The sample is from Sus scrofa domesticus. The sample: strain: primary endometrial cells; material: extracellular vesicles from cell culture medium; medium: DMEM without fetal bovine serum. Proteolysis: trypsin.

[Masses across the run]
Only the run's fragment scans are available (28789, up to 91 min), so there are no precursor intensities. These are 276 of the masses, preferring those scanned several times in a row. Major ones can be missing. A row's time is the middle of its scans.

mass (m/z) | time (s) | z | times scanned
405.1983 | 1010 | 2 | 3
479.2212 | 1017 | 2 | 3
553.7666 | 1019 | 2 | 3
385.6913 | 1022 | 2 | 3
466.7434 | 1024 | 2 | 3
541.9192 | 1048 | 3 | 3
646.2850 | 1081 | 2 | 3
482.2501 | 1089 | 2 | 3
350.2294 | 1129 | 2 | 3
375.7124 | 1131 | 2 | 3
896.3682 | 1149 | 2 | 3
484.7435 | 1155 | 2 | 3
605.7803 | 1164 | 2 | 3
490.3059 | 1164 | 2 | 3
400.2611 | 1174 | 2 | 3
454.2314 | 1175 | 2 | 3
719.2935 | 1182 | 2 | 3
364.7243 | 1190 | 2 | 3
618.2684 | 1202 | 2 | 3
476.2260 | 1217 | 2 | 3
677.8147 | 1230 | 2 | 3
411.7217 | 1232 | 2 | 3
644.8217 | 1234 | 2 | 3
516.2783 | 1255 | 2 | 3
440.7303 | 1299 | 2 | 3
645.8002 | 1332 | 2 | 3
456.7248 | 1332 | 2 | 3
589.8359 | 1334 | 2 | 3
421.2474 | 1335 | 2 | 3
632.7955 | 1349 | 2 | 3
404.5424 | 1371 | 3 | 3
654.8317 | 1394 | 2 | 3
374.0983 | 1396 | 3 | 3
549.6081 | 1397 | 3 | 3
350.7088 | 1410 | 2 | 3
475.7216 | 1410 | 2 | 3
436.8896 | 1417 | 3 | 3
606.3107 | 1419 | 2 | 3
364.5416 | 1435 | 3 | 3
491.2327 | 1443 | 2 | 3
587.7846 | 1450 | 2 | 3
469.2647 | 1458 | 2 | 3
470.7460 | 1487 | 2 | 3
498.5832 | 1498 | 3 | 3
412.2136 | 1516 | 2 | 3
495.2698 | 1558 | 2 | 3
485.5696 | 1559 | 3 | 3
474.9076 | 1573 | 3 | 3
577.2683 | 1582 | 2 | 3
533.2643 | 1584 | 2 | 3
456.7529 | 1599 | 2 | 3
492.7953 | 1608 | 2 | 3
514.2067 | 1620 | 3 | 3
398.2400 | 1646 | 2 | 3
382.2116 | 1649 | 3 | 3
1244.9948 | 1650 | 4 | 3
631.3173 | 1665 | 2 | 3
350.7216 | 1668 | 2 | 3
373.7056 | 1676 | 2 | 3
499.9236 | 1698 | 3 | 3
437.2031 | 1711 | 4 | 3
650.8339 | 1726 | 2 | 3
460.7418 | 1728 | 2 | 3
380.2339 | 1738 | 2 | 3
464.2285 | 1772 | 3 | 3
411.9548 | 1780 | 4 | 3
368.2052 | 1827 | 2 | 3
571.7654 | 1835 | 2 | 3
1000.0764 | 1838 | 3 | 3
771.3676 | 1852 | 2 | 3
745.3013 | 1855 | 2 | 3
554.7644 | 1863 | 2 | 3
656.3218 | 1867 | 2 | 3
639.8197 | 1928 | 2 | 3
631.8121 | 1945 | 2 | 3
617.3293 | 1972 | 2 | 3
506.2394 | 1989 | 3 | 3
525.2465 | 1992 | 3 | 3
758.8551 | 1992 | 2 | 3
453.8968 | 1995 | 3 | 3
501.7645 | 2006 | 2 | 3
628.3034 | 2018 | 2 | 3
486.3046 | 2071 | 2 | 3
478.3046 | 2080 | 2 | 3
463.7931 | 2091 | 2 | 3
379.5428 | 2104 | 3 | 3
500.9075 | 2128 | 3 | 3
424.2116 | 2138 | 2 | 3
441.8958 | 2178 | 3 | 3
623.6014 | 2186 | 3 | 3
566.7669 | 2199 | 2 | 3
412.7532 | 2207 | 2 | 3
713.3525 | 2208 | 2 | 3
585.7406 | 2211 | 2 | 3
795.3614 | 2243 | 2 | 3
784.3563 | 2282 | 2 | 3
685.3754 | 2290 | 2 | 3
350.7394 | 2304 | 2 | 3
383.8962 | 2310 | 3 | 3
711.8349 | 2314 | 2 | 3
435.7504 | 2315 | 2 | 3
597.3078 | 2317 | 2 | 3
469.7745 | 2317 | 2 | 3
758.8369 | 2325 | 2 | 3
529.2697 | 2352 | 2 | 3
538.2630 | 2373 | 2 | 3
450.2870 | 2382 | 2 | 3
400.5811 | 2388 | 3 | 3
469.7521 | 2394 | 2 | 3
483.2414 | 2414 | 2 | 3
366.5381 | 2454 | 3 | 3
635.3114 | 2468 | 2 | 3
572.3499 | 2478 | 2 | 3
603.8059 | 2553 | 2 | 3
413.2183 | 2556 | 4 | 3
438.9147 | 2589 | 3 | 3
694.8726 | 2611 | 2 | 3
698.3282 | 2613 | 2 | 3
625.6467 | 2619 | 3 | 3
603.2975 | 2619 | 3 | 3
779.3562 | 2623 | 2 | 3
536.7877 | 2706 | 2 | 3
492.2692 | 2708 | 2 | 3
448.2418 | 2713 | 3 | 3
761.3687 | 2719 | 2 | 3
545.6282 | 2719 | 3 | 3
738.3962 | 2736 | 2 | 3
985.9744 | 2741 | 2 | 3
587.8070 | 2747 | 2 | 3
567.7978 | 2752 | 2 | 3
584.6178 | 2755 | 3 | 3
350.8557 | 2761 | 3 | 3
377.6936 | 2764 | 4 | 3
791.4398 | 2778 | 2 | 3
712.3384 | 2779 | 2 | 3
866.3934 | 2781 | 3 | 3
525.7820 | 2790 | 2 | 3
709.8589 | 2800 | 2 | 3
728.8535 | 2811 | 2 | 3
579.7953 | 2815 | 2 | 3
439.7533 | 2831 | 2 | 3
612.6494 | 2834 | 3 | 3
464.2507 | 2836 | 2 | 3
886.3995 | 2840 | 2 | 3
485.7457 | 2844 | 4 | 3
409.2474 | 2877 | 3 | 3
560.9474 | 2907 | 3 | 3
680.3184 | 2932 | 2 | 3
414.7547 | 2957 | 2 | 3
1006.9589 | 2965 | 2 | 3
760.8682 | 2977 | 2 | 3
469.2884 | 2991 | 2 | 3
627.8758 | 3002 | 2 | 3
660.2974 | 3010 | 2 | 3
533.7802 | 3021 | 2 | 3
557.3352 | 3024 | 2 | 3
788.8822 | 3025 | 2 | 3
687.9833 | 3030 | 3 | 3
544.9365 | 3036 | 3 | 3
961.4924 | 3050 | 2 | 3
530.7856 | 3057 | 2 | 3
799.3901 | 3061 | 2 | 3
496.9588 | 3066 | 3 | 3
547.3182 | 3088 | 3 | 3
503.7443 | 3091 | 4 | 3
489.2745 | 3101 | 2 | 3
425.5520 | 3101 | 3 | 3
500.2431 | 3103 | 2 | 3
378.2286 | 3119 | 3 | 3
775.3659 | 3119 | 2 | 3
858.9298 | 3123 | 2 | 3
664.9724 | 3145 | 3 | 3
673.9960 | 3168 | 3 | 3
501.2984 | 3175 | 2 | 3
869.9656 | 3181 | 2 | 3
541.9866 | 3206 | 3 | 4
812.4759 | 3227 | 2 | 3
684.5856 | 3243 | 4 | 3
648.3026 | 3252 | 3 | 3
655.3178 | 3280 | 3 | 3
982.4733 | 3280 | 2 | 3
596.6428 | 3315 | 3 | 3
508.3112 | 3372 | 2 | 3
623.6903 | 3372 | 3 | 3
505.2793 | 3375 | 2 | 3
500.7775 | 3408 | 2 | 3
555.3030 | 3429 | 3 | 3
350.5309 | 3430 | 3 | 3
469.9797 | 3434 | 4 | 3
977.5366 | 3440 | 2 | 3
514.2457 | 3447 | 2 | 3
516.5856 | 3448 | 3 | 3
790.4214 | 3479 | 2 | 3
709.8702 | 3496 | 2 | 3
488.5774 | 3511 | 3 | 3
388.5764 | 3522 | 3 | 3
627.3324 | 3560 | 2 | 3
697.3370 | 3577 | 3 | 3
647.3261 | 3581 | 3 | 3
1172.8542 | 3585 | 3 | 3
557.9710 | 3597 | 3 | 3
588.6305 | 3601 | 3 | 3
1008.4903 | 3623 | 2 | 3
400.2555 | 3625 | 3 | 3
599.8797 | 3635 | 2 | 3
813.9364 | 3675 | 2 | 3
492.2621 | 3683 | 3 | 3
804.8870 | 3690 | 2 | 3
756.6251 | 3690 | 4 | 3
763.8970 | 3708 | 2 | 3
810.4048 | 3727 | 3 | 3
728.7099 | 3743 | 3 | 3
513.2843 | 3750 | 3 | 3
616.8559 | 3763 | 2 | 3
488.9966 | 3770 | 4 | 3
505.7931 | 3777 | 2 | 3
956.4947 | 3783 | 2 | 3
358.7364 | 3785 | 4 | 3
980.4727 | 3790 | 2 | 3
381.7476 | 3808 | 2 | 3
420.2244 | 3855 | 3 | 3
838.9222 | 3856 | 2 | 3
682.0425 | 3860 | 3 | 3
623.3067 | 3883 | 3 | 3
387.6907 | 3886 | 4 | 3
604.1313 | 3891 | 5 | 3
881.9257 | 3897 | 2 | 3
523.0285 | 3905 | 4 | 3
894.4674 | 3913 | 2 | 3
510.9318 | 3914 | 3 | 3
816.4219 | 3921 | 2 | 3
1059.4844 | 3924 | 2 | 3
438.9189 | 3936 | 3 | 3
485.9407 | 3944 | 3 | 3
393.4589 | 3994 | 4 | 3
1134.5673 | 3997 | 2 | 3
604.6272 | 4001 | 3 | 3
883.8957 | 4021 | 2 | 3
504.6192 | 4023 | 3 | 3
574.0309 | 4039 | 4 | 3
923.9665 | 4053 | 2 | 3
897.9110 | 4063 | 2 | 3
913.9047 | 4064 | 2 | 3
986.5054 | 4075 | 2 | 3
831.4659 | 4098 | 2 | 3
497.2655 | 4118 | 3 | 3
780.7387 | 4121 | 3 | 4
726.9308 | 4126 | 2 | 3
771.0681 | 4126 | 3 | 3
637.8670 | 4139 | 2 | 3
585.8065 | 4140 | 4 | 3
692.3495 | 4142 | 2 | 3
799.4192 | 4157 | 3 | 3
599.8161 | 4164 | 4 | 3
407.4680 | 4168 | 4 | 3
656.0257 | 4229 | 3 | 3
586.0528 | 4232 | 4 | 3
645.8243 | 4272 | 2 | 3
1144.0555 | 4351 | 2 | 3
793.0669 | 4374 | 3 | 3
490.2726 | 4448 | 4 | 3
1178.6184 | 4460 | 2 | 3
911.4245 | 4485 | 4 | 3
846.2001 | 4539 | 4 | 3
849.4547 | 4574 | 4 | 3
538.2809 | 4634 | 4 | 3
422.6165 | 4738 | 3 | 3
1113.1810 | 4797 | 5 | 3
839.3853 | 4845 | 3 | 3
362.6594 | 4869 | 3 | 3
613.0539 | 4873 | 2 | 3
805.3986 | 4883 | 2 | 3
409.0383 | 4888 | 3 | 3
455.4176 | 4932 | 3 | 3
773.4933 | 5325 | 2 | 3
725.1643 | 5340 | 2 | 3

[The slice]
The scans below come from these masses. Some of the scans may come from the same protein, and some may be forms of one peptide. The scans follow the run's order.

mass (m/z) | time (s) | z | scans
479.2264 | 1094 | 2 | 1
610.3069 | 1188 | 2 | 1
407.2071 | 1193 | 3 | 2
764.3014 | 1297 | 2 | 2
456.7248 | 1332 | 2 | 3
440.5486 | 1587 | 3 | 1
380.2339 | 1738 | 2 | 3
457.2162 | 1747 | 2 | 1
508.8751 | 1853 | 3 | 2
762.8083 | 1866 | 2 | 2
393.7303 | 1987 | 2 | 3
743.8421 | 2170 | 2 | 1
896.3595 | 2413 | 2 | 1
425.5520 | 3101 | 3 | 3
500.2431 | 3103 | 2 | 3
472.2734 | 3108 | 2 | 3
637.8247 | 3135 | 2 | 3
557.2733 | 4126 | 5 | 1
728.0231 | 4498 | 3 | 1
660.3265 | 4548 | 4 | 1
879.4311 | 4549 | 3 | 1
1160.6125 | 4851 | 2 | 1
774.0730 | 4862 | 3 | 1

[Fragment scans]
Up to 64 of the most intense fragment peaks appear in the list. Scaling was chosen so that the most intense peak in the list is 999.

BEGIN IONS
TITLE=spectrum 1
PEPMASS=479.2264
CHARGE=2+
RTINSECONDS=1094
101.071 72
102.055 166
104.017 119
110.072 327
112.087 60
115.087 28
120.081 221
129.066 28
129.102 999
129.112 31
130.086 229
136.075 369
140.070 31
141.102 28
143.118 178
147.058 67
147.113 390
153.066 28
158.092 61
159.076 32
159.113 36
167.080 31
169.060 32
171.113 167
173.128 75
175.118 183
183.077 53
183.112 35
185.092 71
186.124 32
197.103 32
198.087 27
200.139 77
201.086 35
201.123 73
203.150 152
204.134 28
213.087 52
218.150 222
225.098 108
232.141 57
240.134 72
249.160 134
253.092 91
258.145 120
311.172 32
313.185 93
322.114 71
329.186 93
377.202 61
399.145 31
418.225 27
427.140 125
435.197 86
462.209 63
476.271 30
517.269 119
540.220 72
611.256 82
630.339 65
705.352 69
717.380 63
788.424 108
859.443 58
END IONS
ID: [+27.9949]-SHC[+71.0371]IAEAK
Match confidence: toss-up
Explained peaks: E immonium at 102.055, H immonium at 110.072, y1-18 at 129.102, y1-17 at 130.086, y1 at 147.113, y2-18 at 200.139, y2-17 at 201.123, y2 at 218.150, a2 at 225.098, b2 at 253.092, y3-18 at 329.186, a3 at 399.145, y4 at 418.225, b3 at 427.140, b4 at 540.220, b5 at 611.256, y6 at 705.352

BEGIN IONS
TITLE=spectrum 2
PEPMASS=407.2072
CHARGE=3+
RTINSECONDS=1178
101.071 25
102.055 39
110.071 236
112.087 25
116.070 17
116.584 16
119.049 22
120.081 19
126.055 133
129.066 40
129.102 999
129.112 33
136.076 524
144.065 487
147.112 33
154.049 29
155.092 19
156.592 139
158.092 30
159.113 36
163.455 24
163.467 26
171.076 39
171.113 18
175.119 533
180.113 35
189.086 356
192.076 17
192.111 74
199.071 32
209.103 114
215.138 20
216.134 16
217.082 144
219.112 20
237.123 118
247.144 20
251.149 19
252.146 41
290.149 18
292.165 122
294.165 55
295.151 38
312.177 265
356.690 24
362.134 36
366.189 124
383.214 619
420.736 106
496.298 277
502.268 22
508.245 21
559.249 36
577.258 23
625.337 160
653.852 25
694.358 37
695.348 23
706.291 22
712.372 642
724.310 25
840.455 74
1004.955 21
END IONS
ID: DTYKSEIAHR
Match confidence: near certain
Explained peaks: E immonium at 102.055, H immonium at 110.071, R-17 immonium at 112.087, R immonium at 129.112, Y immonium at 136.076, y2(2+) at 156.592, y1-17 at 158.092, y1 at 175.119, a2 at 189.086, y3(2+) at 192.111, b2-18 at 199.071, AH internal at 209.103, KS internal at 216.134, b2 at 217.082, YK internal at 292.165, y2-18 at 294.165, y2-17 at 295.151, y2 at 312.177, y6(2+) at 356.690, b3-18 at 362.134, y3-17 at 366.189, y3 at 383.214, y7(2+) at 420.736, y4 at 496.298, y8(2+) at 502.268, b4 at 508.245, b5-18 at 577.258, y5 at 625.337, y6-18 at 694.358, y6-17 at 695.348, y6 at 712.372, b6 at 724.310

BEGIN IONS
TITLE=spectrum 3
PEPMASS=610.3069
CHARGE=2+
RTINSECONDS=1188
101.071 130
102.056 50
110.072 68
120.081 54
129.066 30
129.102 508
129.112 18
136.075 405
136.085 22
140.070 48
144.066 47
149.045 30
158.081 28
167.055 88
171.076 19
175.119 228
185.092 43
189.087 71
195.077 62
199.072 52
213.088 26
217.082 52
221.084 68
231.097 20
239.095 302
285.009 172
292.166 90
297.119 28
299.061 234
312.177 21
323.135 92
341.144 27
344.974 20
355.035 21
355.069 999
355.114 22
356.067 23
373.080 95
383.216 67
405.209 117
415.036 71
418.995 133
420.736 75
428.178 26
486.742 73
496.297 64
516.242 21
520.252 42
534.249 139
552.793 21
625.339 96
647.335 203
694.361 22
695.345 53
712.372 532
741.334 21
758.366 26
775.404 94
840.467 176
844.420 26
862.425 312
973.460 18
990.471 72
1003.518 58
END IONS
Same neutral mass as scan 2, in a different charge state and at about the same time. Recurring here: scan 2's b2, y1, y2, y3, y4, y5, y6 and y7(2+).
ID: DTYKSEIAHR
Match confidence: near certain
Explained peaks: E immonium at 102.056, H immonium at 110.072, R immonium at 129.112, Y immonium at 136.075, y1 at 175.119, a2 at 189.087, b2-18 at 199.072, b2 at 217.082, y2 at 312.177, y3 at 383.216, y7(2+) at 420.736, y4 at 496.297, y9(2+) at 552.793, y5 at 625.339, y6-18 at 694.361, y6-17 at 695.345, y6 at 712.372, y7 at 840.467, y8 at 1003.518
Probably co-isolated: ETQSQLETER (2+, m/z 610.79): b2 at 231.097, y3 at 405.209, y4 at 534.249, y5 at 647.335, y7 at 862.425

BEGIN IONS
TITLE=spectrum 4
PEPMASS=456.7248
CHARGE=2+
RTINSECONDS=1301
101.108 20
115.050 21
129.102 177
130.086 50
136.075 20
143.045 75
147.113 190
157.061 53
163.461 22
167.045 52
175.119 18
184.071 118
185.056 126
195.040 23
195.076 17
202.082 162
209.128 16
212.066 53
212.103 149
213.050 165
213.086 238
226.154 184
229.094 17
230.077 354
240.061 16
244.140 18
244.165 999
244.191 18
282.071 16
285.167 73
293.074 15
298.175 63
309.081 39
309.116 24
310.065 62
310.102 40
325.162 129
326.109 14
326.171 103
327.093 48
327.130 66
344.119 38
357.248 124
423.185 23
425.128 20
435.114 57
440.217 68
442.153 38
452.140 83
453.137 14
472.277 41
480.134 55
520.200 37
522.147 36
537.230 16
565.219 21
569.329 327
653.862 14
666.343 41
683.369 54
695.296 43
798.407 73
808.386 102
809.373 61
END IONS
ID: NDNPDIPK
Match confidence: near certain
Explained peaks: K immonium at 101.108, y1-18 at 129.102, y1-17 at 130.086, y1 at 147.113, a2 at 202.082, b2-18 at 212.066, NP internal at 212.103, b2-17 at 213.050, PD internal at 213.086, y2-18 at 226.154, b2 at 230.077, y2 at 244.165, y5(2+) at 285.167, b3-18 at 326.109, PDI internal at 326.171, b3-17 at 327.093, DNP internal at 327.130, b3 at 344.119, y3 at 357.248, DNPD internal at 442.153, y4 at 472.277, y5 at 569.329, y6-17 at 666.343, y6 at 683.369, y7 at 798.407

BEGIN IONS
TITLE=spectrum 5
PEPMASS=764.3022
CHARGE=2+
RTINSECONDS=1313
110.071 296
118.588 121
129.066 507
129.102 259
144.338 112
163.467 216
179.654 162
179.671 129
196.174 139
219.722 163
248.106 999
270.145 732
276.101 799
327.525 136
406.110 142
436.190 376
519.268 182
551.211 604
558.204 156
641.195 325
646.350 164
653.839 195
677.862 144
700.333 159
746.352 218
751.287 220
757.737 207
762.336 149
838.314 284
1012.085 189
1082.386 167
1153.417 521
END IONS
ID: TC[+71.0371]VADESAEN[+0.9840]C[+71.0371]DK
Match confidence: very likely
Explained peaks: y1-18 at 129.102, a2 at 248.106, b2 at 276.101, y3 at 436.190, y4 at 551.211, y6 at 751.287, y7 at 838.314, y9 at 1082.386, y10 at 1153.417

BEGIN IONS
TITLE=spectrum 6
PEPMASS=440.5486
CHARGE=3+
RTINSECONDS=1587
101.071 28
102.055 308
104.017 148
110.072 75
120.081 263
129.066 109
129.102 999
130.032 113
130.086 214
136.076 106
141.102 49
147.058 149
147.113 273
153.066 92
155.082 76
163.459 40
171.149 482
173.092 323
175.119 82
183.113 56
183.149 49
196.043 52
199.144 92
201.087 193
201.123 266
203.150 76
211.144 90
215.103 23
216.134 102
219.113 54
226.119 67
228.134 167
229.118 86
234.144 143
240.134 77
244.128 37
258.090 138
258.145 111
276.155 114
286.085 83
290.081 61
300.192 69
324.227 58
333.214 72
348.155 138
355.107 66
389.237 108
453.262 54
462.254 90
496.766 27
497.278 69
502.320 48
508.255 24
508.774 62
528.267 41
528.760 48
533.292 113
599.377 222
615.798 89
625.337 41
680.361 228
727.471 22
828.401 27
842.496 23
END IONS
ID: EC[+71.0371]C[+71.0371]DKPLLEK
Match confidence: very likely
Explained peaks: a1 at 102.055, y1-18 at 129.102, y1-17 at 130.086, y1 at 147.113, y2-18 at 258.145, y2 at 276.155, b2-18 at 286.085, y5(2+) at 300.192, PLL internal at 324.227, y3 at 389.237, y4 at 502.320, y8(2+) at 508.774, y5 at 599.377, y6 at 727.471, y7 at 842.496

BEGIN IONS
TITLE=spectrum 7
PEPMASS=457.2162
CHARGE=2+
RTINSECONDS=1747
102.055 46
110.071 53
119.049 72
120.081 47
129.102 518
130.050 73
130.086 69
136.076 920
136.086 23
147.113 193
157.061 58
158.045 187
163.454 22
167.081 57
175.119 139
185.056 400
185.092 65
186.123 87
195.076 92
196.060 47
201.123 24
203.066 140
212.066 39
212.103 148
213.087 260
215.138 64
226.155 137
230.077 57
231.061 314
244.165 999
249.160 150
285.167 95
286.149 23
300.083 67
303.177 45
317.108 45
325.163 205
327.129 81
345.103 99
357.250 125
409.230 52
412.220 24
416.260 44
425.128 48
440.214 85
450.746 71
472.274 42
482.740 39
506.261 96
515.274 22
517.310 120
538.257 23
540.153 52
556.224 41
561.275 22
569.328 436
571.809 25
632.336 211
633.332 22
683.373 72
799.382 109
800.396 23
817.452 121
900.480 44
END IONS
Compared with scan 4, this peptide measures about 0.98 Da heavier. Recurring here: that scan's y1, y2, y3, y4, y5, y5(2+) and y6. Shifted by that mass: scan 4's b2 to 231.061, b3 to 345.103.
ID: N[Deamidated]DNPDIPK
Match confidence: toss-up
Close rivals: NDN[Deamidated]PDIPK (long shot)
The fragments leave the site open.
Explained peaks for the leading candidate: y1-18 at 129.102, y1-17 at 130.086, y1 at 147.113, a2 at 203.066, y2-18 at 226.155, b2 at 231.061, y2 at 244.165, y5(2+) at 285.167, a3 at 317.108, DNP internal at 327.129, b3 at 345.103, y3 at 357.250, b4-17 at 425.128, NPDI internal at 440.214, y4 at 472.274, b5-17 at 540.153, y5 at 569.328, y6 at 683.373

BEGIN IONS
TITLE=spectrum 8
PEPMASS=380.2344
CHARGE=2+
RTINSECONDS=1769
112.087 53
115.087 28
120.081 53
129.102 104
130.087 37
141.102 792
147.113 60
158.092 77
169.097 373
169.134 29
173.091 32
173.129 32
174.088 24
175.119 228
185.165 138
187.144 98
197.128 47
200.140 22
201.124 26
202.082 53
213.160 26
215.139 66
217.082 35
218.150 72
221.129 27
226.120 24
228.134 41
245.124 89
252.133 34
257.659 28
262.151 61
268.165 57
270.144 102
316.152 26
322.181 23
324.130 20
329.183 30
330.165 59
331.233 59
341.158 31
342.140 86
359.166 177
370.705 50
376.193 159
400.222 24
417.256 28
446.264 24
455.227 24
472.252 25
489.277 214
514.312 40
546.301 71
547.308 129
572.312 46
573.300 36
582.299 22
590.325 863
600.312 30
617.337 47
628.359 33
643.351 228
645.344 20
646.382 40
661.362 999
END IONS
ID: IVTDLAK
Match confidence: very likely
Explained peaks: y1-18 at 129.102, y1-17 at 130.087, y1 at 147.113, a2 at 185.165, y2-18 at 200.140, y2-17 at 201.124, b2 at 213.160, y2 at 218.150, y3 at 331.233, y4 at 446.264, y5 at 547.308, y6-18 at 628.359, y6 at 646.382

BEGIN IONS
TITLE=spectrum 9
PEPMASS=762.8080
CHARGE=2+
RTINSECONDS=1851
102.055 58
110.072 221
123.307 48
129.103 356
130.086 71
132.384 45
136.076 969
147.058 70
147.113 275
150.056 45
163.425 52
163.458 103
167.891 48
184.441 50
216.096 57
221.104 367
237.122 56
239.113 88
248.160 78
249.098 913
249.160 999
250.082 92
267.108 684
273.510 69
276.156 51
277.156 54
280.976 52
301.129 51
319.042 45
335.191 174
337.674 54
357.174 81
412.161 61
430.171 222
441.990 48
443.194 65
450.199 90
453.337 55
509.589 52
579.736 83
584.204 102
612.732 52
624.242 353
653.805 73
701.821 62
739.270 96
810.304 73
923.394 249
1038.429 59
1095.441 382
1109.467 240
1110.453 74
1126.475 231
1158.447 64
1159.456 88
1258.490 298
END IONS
ID: EHYGDLADC[+71.0371]C[+71.0371]EK
Match confidence: very likely
Explained peaks: a1 at 102.055, H immonium at 110.072, y1-18 at 129.103, y1-17 at 130.086, Y immonium at 136.076, y1 at 147.113, a2 at 239.113, b2-18 at 249.098, b2 at 267.108, y2 at 276.156, HY internal at 301.129, GDLA internal at 357.174, b3-18 at 412.161, b3 at 430.171, y3 at 450.199, b5-18 at 584.204, y4 at 624.242, y5 at 739.270, y6 at 810.304, y7 at 923.394, y8 at 1038.429, y9 at 1095.441, y10 at 1258.490

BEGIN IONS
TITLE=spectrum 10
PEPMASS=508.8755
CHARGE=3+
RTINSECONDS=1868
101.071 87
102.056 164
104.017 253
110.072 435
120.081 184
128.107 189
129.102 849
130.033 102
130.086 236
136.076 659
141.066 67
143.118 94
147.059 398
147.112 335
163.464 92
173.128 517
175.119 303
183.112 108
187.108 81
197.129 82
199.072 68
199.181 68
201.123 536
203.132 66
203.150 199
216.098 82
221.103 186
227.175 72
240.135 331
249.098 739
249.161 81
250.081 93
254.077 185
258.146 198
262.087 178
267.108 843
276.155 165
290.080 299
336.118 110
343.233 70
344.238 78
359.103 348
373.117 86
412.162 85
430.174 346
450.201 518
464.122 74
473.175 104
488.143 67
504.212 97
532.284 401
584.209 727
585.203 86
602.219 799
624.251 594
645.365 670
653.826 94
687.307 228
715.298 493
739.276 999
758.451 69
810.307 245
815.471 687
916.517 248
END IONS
Same neutral mass as scan 9, in a different charge state and at about the same time. The peaks in common include that scan's b2, b3, y1, y2, y3, y4, y5 and y6.
ID: EHYGDLADC[+71.0371]C[+71.0371]EK
Match confidence: very likely
Explained peaks: a1 at 102.056, H immonium at 110.072, y1-18 at 129.102, y1-17 at 130.086, Y immonium at 136.076, y1 at 147.112, b2-18 at 249.098, y2-18 at 258.146, DC[+71.0371]-28 internal at 262.087, b2 at 267.108, y2 at 276.155, DC[+71.0371] internal at 290.080, YGD internal at 336.118, b3-18 at 412.162, b3 at 430.174, y3 at 450.201, HYGD internal at 473.175, b5-18 at 584.209, b5 at 602.219, y4 at 624.251, a6 at 687.307, b6 at 715.298, y5 at 739.276, y6 at 810.307

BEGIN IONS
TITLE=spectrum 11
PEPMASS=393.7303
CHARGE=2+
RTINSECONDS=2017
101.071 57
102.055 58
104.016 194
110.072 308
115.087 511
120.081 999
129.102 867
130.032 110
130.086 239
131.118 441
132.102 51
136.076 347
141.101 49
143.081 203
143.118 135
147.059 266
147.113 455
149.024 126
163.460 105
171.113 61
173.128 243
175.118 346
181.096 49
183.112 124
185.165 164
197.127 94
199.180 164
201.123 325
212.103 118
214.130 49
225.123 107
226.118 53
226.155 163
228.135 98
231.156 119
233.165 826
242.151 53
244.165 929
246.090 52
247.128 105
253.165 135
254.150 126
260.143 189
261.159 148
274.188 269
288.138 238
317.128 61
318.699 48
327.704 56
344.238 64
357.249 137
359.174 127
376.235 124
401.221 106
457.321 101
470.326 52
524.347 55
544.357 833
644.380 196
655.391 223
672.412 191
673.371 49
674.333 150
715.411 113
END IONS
ID: AAC[+71.0371]LLPK
Match confidence: very likely
Explained peaks: a2 at 115.087, y1-18 at 129.102, y1-17 at 130.086, b2 at 143.081, y1 at 147.113, y2-18 at 226.155, y2 at 244.165, b3 at 317.128, y3 at 357.249, AC[+71.0371]L internal at 359.174, C[+71.0371]LL internal at 401.221, y4 at 470.326, y5 at 644.380, y6 at 715.411

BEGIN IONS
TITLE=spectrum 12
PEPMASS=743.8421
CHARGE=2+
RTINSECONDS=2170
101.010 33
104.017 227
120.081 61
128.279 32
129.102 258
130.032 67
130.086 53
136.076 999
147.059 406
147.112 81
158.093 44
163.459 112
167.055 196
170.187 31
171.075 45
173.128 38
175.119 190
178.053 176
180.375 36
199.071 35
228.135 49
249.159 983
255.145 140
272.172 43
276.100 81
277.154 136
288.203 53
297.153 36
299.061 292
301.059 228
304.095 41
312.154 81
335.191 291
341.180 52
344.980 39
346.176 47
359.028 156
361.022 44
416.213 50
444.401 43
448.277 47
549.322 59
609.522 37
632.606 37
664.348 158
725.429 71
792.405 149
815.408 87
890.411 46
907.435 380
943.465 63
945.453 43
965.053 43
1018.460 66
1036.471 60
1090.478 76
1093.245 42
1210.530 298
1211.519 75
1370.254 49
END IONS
ID: YIC[+71.0371]EN[+0.9840]QDTISTK
Match confidence: very likely
Explained peaks: y1-18 at 129.102, y1-17 at 130.086, Y immonium at 136.076, y1 at 147.112, a2 at 249.159, C[+71.0371]E-28 internal at 276.100, b2 at 277.154, C[+71.0371]E internal at 304.095, y3 at 335.191, y4 at 448.277, y5 at 549.322, y6 at 664.348, y7 at 792.405, y8-17 at 890.411, y8 at 907.435, y9-18 at 1018.460, y9 at 1036.471, y10 at 1210.530

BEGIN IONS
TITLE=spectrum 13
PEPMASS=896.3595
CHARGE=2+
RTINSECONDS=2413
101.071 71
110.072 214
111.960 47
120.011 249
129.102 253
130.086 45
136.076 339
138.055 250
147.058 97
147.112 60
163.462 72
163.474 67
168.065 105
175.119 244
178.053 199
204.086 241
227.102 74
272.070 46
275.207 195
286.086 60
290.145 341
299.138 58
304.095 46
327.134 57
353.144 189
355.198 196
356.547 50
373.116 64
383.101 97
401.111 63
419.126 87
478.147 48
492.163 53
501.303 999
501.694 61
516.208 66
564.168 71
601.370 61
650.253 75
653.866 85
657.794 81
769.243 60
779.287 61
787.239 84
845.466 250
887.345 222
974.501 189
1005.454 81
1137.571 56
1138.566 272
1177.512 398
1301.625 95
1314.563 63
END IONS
ID: EC[+71.0371]C[+71.0371]HGDLLEC[+71.0371]ADDR
Match confidence: very likely
Explained peaks: H immonium at 110.072, y1 at 175.119, b2-18 at 286.086, y2 at 290.145, b2 at 304.095, b3 at 478.147, y5 at 650.253, y11(2+) at 657.794, b6-18 at 769.243, y6 at 779.287, b6 at 787.239, parent-18(2+) at 887.345, y8 at 1005.454, y10 at 1177.512, y11 at 1314.563

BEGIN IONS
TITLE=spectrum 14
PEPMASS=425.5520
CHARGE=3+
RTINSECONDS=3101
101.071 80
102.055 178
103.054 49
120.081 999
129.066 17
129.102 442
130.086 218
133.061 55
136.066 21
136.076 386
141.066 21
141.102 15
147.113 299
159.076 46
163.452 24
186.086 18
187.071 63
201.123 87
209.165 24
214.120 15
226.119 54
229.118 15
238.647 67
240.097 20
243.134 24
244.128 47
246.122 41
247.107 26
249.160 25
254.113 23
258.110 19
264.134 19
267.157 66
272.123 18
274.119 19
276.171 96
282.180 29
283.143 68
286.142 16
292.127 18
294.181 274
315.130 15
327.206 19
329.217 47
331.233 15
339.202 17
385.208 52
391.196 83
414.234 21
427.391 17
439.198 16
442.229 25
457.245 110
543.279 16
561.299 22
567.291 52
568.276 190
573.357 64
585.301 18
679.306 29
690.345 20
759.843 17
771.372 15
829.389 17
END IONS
ID: FKDLGEQYFK
Match confidence: near certain
Explained peaks: Q immonium at 101.071, E immonium at 102.055, F immonium at 120.081, y1-18 at 129.102, y1-17 at 130.086, Y immonium at 136.076, y1 at 147.113, GE-28 internal at 159.076, GE internal at 187.071, DL-28 internal at 201.123, DL internal at 229.118, EQ-18 internal at 240.097, b4-17(2+) at 244.128, EQ internal at 258.110, QY-28 internal at 264.134, b2 at 276.171, DLG internal at 286.142, QY internal at 292.127, y2 at 294.181, GEQ internal at 315.130, b3 at 391.196, KDLG internal at 414.234, QYF internal at 439.198, y3 at 457.245, b5 at 561.299, y4-18 at 567.291, y4-17 at 568.276, y4 at 585.301, b6 at 690.345, y6 at 771.372

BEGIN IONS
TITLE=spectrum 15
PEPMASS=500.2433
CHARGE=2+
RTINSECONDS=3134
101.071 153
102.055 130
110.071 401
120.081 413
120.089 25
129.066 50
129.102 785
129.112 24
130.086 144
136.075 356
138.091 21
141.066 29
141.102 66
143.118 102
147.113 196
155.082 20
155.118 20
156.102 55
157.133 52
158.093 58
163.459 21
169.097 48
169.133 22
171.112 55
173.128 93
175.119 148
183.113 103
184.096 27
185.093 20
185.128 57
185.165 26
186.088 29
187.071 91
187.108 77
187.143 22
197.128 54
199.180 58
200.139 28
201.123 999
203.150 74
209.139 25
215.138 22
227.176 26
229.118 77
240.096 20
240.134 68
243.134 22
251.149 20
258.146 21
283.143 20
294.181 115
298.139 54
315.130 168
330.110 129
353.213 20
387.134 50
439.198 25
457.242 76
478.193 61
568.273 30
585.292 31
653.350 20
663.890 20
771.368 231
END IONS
Against scan 14, the neutral mass is about 275.16 Da lighter. Shared peaks include that scan's y1, y2, y3, y4 and y6.
ID: DLGEQYFK
Match confidence: near certain
Explained peaks: Q immonium at 101.071, E immonium at 102.055, F immonium at 120.081, y1-18 at 129.102, y1-17 at 130.086, Y immonium at 136.075, LG-28 internal at 143.118, y1 at 147.113, LG internal at 171.112, GE internal at 187.071, a2 at 201.123, b2 at 229.118, a3 at 258.146, y2 at 294.181, GEQ internal at 315.130, QYF internal at 439.198, y3 at 457.242, GEQY internal at 478.193, y4-17 at 568.273, y4 at 585.292, y6 at 771.368

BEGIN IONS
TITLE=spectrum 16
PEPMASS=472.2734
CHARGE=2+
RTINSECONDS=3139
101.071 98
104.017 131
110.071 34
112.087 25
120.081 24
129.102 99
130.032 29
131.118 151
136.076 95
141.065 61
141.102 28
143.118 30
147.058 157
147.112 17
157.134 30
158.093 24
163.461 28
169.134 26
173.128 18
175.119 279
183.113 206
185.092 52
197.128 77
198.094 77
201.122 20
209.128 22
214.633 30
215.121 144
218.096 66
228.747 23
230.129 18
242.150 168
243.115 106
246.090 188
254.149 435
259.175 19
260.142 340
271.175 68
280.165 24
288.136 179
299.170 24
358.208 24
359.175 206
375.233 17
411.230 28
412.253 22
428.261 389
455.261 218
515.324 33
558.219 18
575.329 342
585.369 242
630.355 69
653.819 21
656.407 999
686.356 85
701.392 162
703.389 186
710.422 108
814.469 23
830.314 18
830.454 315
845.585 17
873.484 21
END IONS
ID: LC[+71.0371]AIPSLR
Match confidence: very likely
Explained peaks: R-17 immonium at 112.087, y1-17 at 158.093, SL-28 internal at 173.128, y1 at 175.119, SL-18 internal at 183.113, PS internal at 185.092, SL internal at 201.122, C[+71.0371]A-28 internal at 218.096, C[+71.0371]A internal at 246.090, a2 at 260.142, y2-17 at 271.175, b2 at 288.136, y3-17 at 358.208, b3 at 359.175, y3 at 375.233, y4-17 at 455.261, y5 at 585.369, y6 at 656.407, y7 at 830.454

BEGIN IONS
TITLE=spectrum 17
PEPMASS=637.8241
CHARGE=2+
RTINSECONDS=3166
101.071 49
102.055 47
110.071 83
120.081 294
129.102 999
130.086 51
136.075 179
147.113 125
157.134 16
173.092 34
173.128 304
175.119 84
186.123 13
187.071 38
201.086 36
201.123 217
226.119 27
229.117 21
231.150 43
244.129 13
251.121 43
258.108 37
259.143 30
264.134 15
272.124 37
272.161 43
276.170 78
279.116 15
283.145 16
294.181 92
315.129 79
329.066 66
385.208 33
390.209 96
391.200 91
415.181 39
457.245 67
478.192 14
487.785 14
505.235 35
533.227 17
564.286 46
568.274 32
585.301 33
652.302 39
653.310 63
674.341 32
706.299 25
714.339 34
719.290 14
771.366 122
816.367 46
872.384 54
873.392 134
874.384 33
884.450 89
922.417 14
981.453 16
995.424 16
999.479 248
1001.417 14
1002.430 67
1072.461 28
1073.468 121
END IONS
The same neutral mass as scan 14, in a different charge state. Shared peaks include that scan's b2, b3, y1, y2, y3, y4 and y6.
ID: FKDLGEQYFK
Match confidence: near certain
Explained peaks: Q immonium at 101.071, E immonium at 102.055, F immonium at 120.081, y1-18 at 129.102, y1-17 at 130.086, Y immonium at 136.075, y1 at 147.113, b2-17 at 259.143, b2 at 276.170, y2 at 294.181, GEQ internal at 315.129, b3 at 391.200, DLGE internal at 415.181, y3 at 457.245, GEQY internal at 478.192, y9(2+) at 564.286, y4-17 at 568.274, y4 at 585.301, y5 at 714.339, y6 at 771.366, y7 at 884.450, b8 at 981.453, y8 at 999.479
Probably co-isolated: SLAEGYFDSAGR (2+, m/z 636.80): y1 at 175.119, b2 at 201.123, b3 at 272.161, y4 at 390.209, y5 at 505.235, y6 at 652.302, y8 at 872.384, y10 at 1072.461

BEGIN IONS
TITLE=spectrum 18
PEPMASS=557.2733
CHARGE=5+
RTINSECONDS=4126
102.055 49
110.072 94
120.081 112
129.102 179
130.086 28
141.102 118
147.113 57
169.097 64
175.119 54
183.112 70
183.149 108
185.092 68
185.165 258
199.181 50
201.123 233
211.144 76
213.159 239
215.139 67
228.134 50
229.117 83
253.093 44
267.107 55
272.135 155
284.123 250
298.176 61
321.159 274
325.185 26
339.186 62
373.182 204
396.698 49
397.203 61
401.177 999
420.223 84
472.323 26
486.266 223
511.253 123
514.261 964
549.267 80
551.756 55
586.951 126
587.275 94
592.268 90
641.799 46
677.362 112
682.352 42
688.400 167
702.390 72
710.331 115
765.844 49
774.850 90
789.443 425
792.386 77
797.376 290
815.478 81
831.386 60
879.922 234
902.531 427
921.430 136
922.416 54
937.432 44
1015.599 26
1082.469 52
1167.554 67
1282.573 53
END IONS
ID: RDELPADLNPLEHDFVEDKEVC[+71.0371]K
Match confidence: very likely
Explained peaks: E immonium at 102.055, H immonium at 110.072, F immonium at 120.081, y1-18 at 129.102, y1-17 at 130.086, PA-28 internal at 141.102, y1 at 147.113, PA internal at 169.097, LP-28 internal at 183.149, DL-28 internal at 201.123, LP internal at 211.144, LN internal at 228.134, DL internal at 229.117, HD internal at 253.093, EH internal at 267.107, b2 at 272.135, PAD internal at 284.123, y2 at 321.159, LNP internal at 325.185, y5(2+) at 339.186, a3 at 373.182, y6(2+) at 396.698, LPAD internal at 397.203, b3 at 401.177, y3 at 420.223, a4 at 486.266, PADLN internal at 511.253, b4 at 514.261, y4 at 549.267, y14(3+) at 586.951, PLEHD internal at 592.268, y10(2+) at 641.799, y5 at 677.362, b6 at 682.352, y11(2+) at 710.331, y12-18(2+) at 765.844, y12(2+) at 774.850, y6 at 792.386, b7 at 797.376, y13(2+) at 831.386, y14(2+) at 879.922, y7 at 921.430, y9 at 1167.554

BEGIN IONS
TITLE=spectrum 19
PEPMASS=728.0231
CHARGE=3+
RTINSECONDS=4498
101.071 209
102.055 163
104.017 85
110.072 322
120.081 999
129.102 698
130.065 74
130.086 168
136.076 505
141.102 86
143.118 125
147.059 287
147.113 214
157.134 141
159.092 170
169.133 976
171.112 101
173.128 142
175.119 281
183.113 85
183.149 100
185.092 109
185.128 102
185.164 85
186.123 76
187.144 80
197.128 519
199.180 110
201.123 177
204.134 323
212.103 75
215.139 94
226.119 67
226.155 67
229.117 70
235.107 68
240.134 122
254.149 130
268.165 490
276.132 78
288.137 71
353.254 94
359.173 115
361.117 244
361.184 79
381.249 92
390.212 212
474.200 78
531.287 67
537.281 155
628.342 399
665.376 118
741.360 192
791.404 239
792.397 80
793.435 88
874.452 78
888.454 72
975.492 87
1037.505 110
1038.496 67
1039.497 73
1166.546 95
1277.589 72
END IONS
ID: PVALC[+71.0371]ADFQEDEQKFWGK
Match confidence: very likely
Explained peaks: Q immonium at 101.071, E immonium at 102.055, F immonium at 120.081, y1-18 at 129.102, y1-17 at 130.086, VA-28 internal at 143.118, y1 at 147.113, AL-28 internal at 157.134, W immonium at 159.092, a2 at 169.133, VA internal at 171.112, AL internal at 185.128, y2-18 at 186.123, b2 at 197.128, y2 at 204.134, b3 at 268.165, FQ internal at 276.132, LC[+71.0371] internal at 288.137, a4 at 353.254, ALC[+71.0371] internal at 359.173, C[+71.0371]AD internal at 361.117, b4 at 381.249, y3 at 390.212, LC[+71.0371]AD internal at 474.200, y4 at 537.281, y5 at 665.376, b7 at 741.360, y6 at 793.435, y8 at 1037.505, y9 at 1166.546, y10-17 at 1277.589

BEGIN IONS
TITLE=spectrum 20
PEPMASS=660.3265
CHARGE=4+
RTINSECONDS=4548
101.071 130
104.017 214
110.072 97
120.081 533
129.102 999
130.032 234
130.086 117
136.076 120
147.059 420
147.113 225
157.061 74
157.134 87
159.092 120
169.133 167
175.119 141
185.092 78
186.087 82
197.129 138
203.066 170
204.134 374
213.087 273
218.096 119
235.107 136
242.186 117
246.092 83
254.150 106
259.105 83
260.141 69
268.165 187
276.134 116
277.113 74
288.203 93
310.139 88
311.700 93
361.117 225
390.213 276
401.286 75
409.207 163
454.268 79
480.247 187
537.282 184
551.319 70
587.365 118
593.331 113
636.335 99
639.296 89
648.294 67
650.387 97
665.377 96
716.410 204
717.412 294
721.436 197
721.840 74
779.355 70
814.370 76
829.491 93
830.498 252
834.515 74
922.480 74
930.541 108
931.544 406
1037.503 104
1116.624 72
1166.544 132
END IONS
ID: LKPDPVALC[+71.0371]ADFQ[+0.9840]EDEQKFWGK with an M+2 precursor
Match confidence: likely
Close rivals: LKPDPVALC[+71.0371]ADFQEDEQKFWGK with an M+3 precursor (long shot)
The extra dalton could be deamidation or an isotope peak.
Explained peaks for the leading candidate: Q immonium at 101.071, F immonium at 120.081, y1-18 at 129.102, y1-17 at 130.086, y1 at 147.113, W immonium at 159.092, y2 at 204.134, b2 at 242.186, PVA internal at 268.165, PDP internal at 310.139, C[+71.0371]AD internal at 361.117, y3 at 390.213, PDPV internal at 409.207, b4 at 454.268, PDPVA internal at 480.247, y4 at 537.282, b5 at 551.319, PDPVAL internal at 593.331, y15(3+) at 639.296, y10(2+) at 648.294, b6 at 650.387, y5 at 665.377, y11(2+) at 721.840, y12(2+) at 779.355, b8 at 834.515, y7 at 922.480, y8 at 1037.503, y9 at 1166.544

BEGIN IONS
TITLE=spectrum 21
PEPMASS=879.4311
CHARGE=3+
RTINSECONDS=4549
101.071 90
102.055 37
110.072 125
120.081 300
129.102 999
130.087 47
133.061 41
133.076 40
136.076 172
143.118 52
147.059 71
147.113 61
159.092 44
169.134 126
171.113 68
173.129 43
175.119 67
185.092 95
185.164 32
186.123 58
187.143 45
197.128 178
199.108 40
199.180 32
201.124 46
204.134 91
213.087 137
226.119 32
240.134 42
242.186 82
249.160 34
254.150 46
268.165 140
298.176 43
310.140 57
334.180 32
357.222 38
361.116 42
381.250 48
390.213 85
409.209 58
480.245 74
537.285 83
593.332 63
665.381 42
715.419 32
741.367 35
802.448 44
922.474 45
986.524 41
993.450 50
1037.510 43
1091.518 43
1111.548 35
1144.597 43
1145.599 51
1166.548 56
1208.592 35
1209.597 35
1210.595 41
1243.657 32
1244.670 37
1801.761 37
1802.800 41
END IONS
ID: LKPDPVALC[+71.0371]ADFQEDEQKFWGK with an M+1 precursor
Match confidence: very likely
Explained peaks: Q immonium at 101.071, E immonium at 102.055, F immonium at 120.081, y1-18 at 129.102, y1-17 at 130.087, y1 at 147.113, W immonium at 159.092, y2-18 at 186.123, y2 at 204.134, b2 at 242.186, PVA internal at 268.165, PDP internal at 310.140, C[+71.0371]AD internal at 361.116, PVAL internal at 381.250, y3 at 390.213, PDPV internal at 409.209, PDPVA internal at 480.245, y4 at 537.285, PDPVAL internal at 593.332, y5 at 665.381, y7 at 922.474, y16(2+) at 993.450, y8 at 1037.510, y18(2+) at 1091.518, y9 at 1166.548, y14 at 1801.761

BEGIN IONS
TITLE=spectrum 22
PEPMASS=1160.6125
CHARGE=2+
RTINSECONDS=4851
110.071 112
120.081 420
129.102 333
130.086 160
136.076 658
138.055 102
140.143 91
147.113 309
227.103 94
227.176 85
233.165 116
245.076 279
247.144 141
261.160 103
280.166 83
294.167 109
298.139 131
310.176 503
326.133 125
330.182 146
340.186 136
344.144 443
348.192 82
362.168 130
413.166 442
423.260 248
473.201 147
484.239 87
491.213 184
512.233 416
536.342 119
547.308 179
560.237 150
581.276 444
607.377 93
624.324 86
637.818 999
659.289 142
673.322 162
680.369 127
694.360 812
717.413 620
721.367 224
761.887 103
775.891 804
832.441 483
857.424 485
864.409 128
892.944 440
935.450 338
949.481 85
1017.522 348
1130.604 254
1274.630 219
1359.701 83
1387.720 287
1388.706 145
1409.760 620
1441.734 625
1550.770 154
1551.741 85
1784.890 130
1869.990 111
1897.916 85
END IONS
ID: RHPYFYAPELLYYAIIYK
Match confidence: near certain
Explained peaks: H immonium at 110.071, F immonium at 120.081, y1-18 at 129.102, y1-17 at 130.086, Y immonium at 136.076, y1 at 147.113, PE internal at 227.103, LL internal at 227.176, b2 at 294.167, APE internal at 298.139, y2 at 310.176, PEL internal at 340.186, YAI internal at 348.192, y3 at 423.260, y4 at 536.342, b9(2+) at 581.276, y5 at 607.377, b10(2+) at 637.818, b11(2+) at 694.360, b12(2+) at 775.891, b13(2+) at 857.424, b6 at 864.409, b14(2+) at 892.944, b7 at 935.450, b15(2+) at 949.481, b10 at 1274.630, b11 at 1387.720, b12 at 1550.770, b14 at 1784.890

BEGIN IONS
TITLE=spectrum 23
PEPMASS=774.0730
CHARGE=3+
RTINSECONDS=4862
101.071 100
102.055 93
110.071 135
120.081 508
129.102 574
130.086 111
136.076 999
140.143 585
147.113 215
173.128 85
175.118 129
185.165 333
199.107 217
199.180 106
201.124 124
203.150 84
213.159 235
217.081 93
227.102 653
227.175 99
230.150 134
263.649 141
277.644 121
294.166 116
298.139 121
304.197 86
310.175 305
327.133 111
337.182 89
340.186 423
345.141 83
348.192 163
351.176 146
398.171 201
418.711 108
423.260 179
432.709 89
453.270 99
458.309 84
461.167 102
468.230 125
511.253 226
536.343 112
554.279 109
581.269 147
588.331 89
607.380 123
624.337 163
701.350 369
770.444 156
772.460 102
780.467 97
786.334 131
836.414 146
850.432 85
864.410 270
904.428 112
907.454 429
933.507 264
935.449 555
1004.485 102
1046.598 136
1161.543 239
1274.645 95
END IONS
The same neutral mass as scan 22, at another charge and at about the same time. Recurring here: scan 22's b7, b9(2+), b10, y1, y2, y3, y4 and y5.
ID: RHPYFYAPELLYYAIIYK
Match confidence: very likely
Explained peaks: E immonium at 102.055, H immonium at 110.071, F immonium at 120.081, y1-18 at 129.102, y1-17 at 130.086, Y immonium at 136.076, y1 at 147.113, PE-28 internal at 199.107, LL-28 internal at 199.180, PE internal at 227.102, LL internal at 227.175, b4(2+) at 277.644, b2 at 294.166, APE internal at 298.139, y5(2+) at 304.197, y2 at 310.175, YY internal at 327.133, PEL internal at 340.186, YAI internal at 348.192, b5(2+) at 351.176, YYA internal at 398.171, y3 at 423.260, b6(2+) at 432.709, PELL internal at 453.270, b7(2+) at 468.230, LYYA internal at 511.253, y4 at 536.343, b4 at 554.279, b9(2+) at 581.269, y5 at 607.380, b5 at 701.350, y6 at 770.444, a6 at 836.414, b6 at 864.410, a7 at 907.454, y7 at 933.507, b7 at 935.449, y8 at 1046.598, b9 at 1161.543, b10 at 1274.645

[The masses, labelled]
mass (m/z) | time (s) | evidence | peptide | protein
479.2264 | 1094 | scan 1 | [+27.9949]-SHC[+71.0371]IAEAK (only a guess) | ALB, if the peptide is right
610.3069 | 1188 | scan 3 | DTYKSEIAHR | ALB
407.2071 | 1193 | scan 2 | DTYKSEIAHR | ALB
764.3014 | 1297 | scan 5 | TC[+71.0371]VADESAEN[+0.9840]C[+71.0371]DK | ALB
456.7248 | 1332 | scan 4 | NDNPDIPK | ALB
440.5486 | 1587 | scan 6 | EC[+71.0371]C[+71.0371]DKPLLEK | ALB
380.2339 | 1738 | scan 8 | IVTDLAK | ALB
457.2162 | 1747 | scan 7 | N[Deamidated]DNPDIPK (site uncertain) | ALB
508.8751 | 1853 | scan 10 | EHYGDLADC[+71.0371]C[+71.0371]EK | ALB
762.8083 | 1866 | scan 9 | EHYGDLADC[+71.0371]C[+71.0371]EK | ALB
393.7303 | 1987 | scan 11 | AAC[+71.0371]LLPK | ALB
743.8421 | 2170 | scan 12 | YIC[+71.0371]EN[+0.9840]QDTISTK | ALB
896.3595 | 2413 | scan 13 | EC[+71.0371]C[+71.0371]HGDLLEC[+71.0371]ADDR | ALB
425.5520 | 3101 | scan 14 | FKDLGEQYFK | ALB
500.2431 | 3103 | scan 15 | DLGEQYFK | ALB
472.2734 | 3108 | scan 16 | LC[+71.0371]AIPSLR | ALB
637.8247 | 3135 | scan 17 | FKDLGEQYFK | ALB
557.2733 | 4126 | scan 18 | RDELPADLNPLEHDFVEDKEVC[+71.0371]K | ALB
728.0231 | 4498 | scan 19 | PVALC[+71.0371]ADFQEDEQKFWGK | ALB
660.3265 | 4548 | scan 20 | LKPDPVALC[+71.0371]ADFQ[+0.9840]EDEQKFWGK with an M+2 precursor (uncertain) | ALB
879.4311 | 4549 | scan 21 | LKPDPVALC[+71.0371]ADFQEDEQKFWGK with an M+1 precursor | ALB
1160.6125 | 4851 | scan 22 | RHPYFYAPELLYYAIIYK | ALB
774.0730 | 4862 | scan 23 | RHPYFYAPELLYYAIIYK | ALB

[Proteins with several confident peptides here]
- Scans 2, 3, 4, 5, 6, 7, 8, 9, 10, 11, 12, 13, 14, 15, 16, 17, 18, 19, 20, 21, 22 and 23: 16 peptides of Albumin (ALB, P08835). These scans cover residues 25-44, 76-88, 98-117, 131-160, 168-185, 198-204, 257-263, 267-280, 286-297, 300-309 and 318-340 of its 607 residues. Scan 1 may belong here too.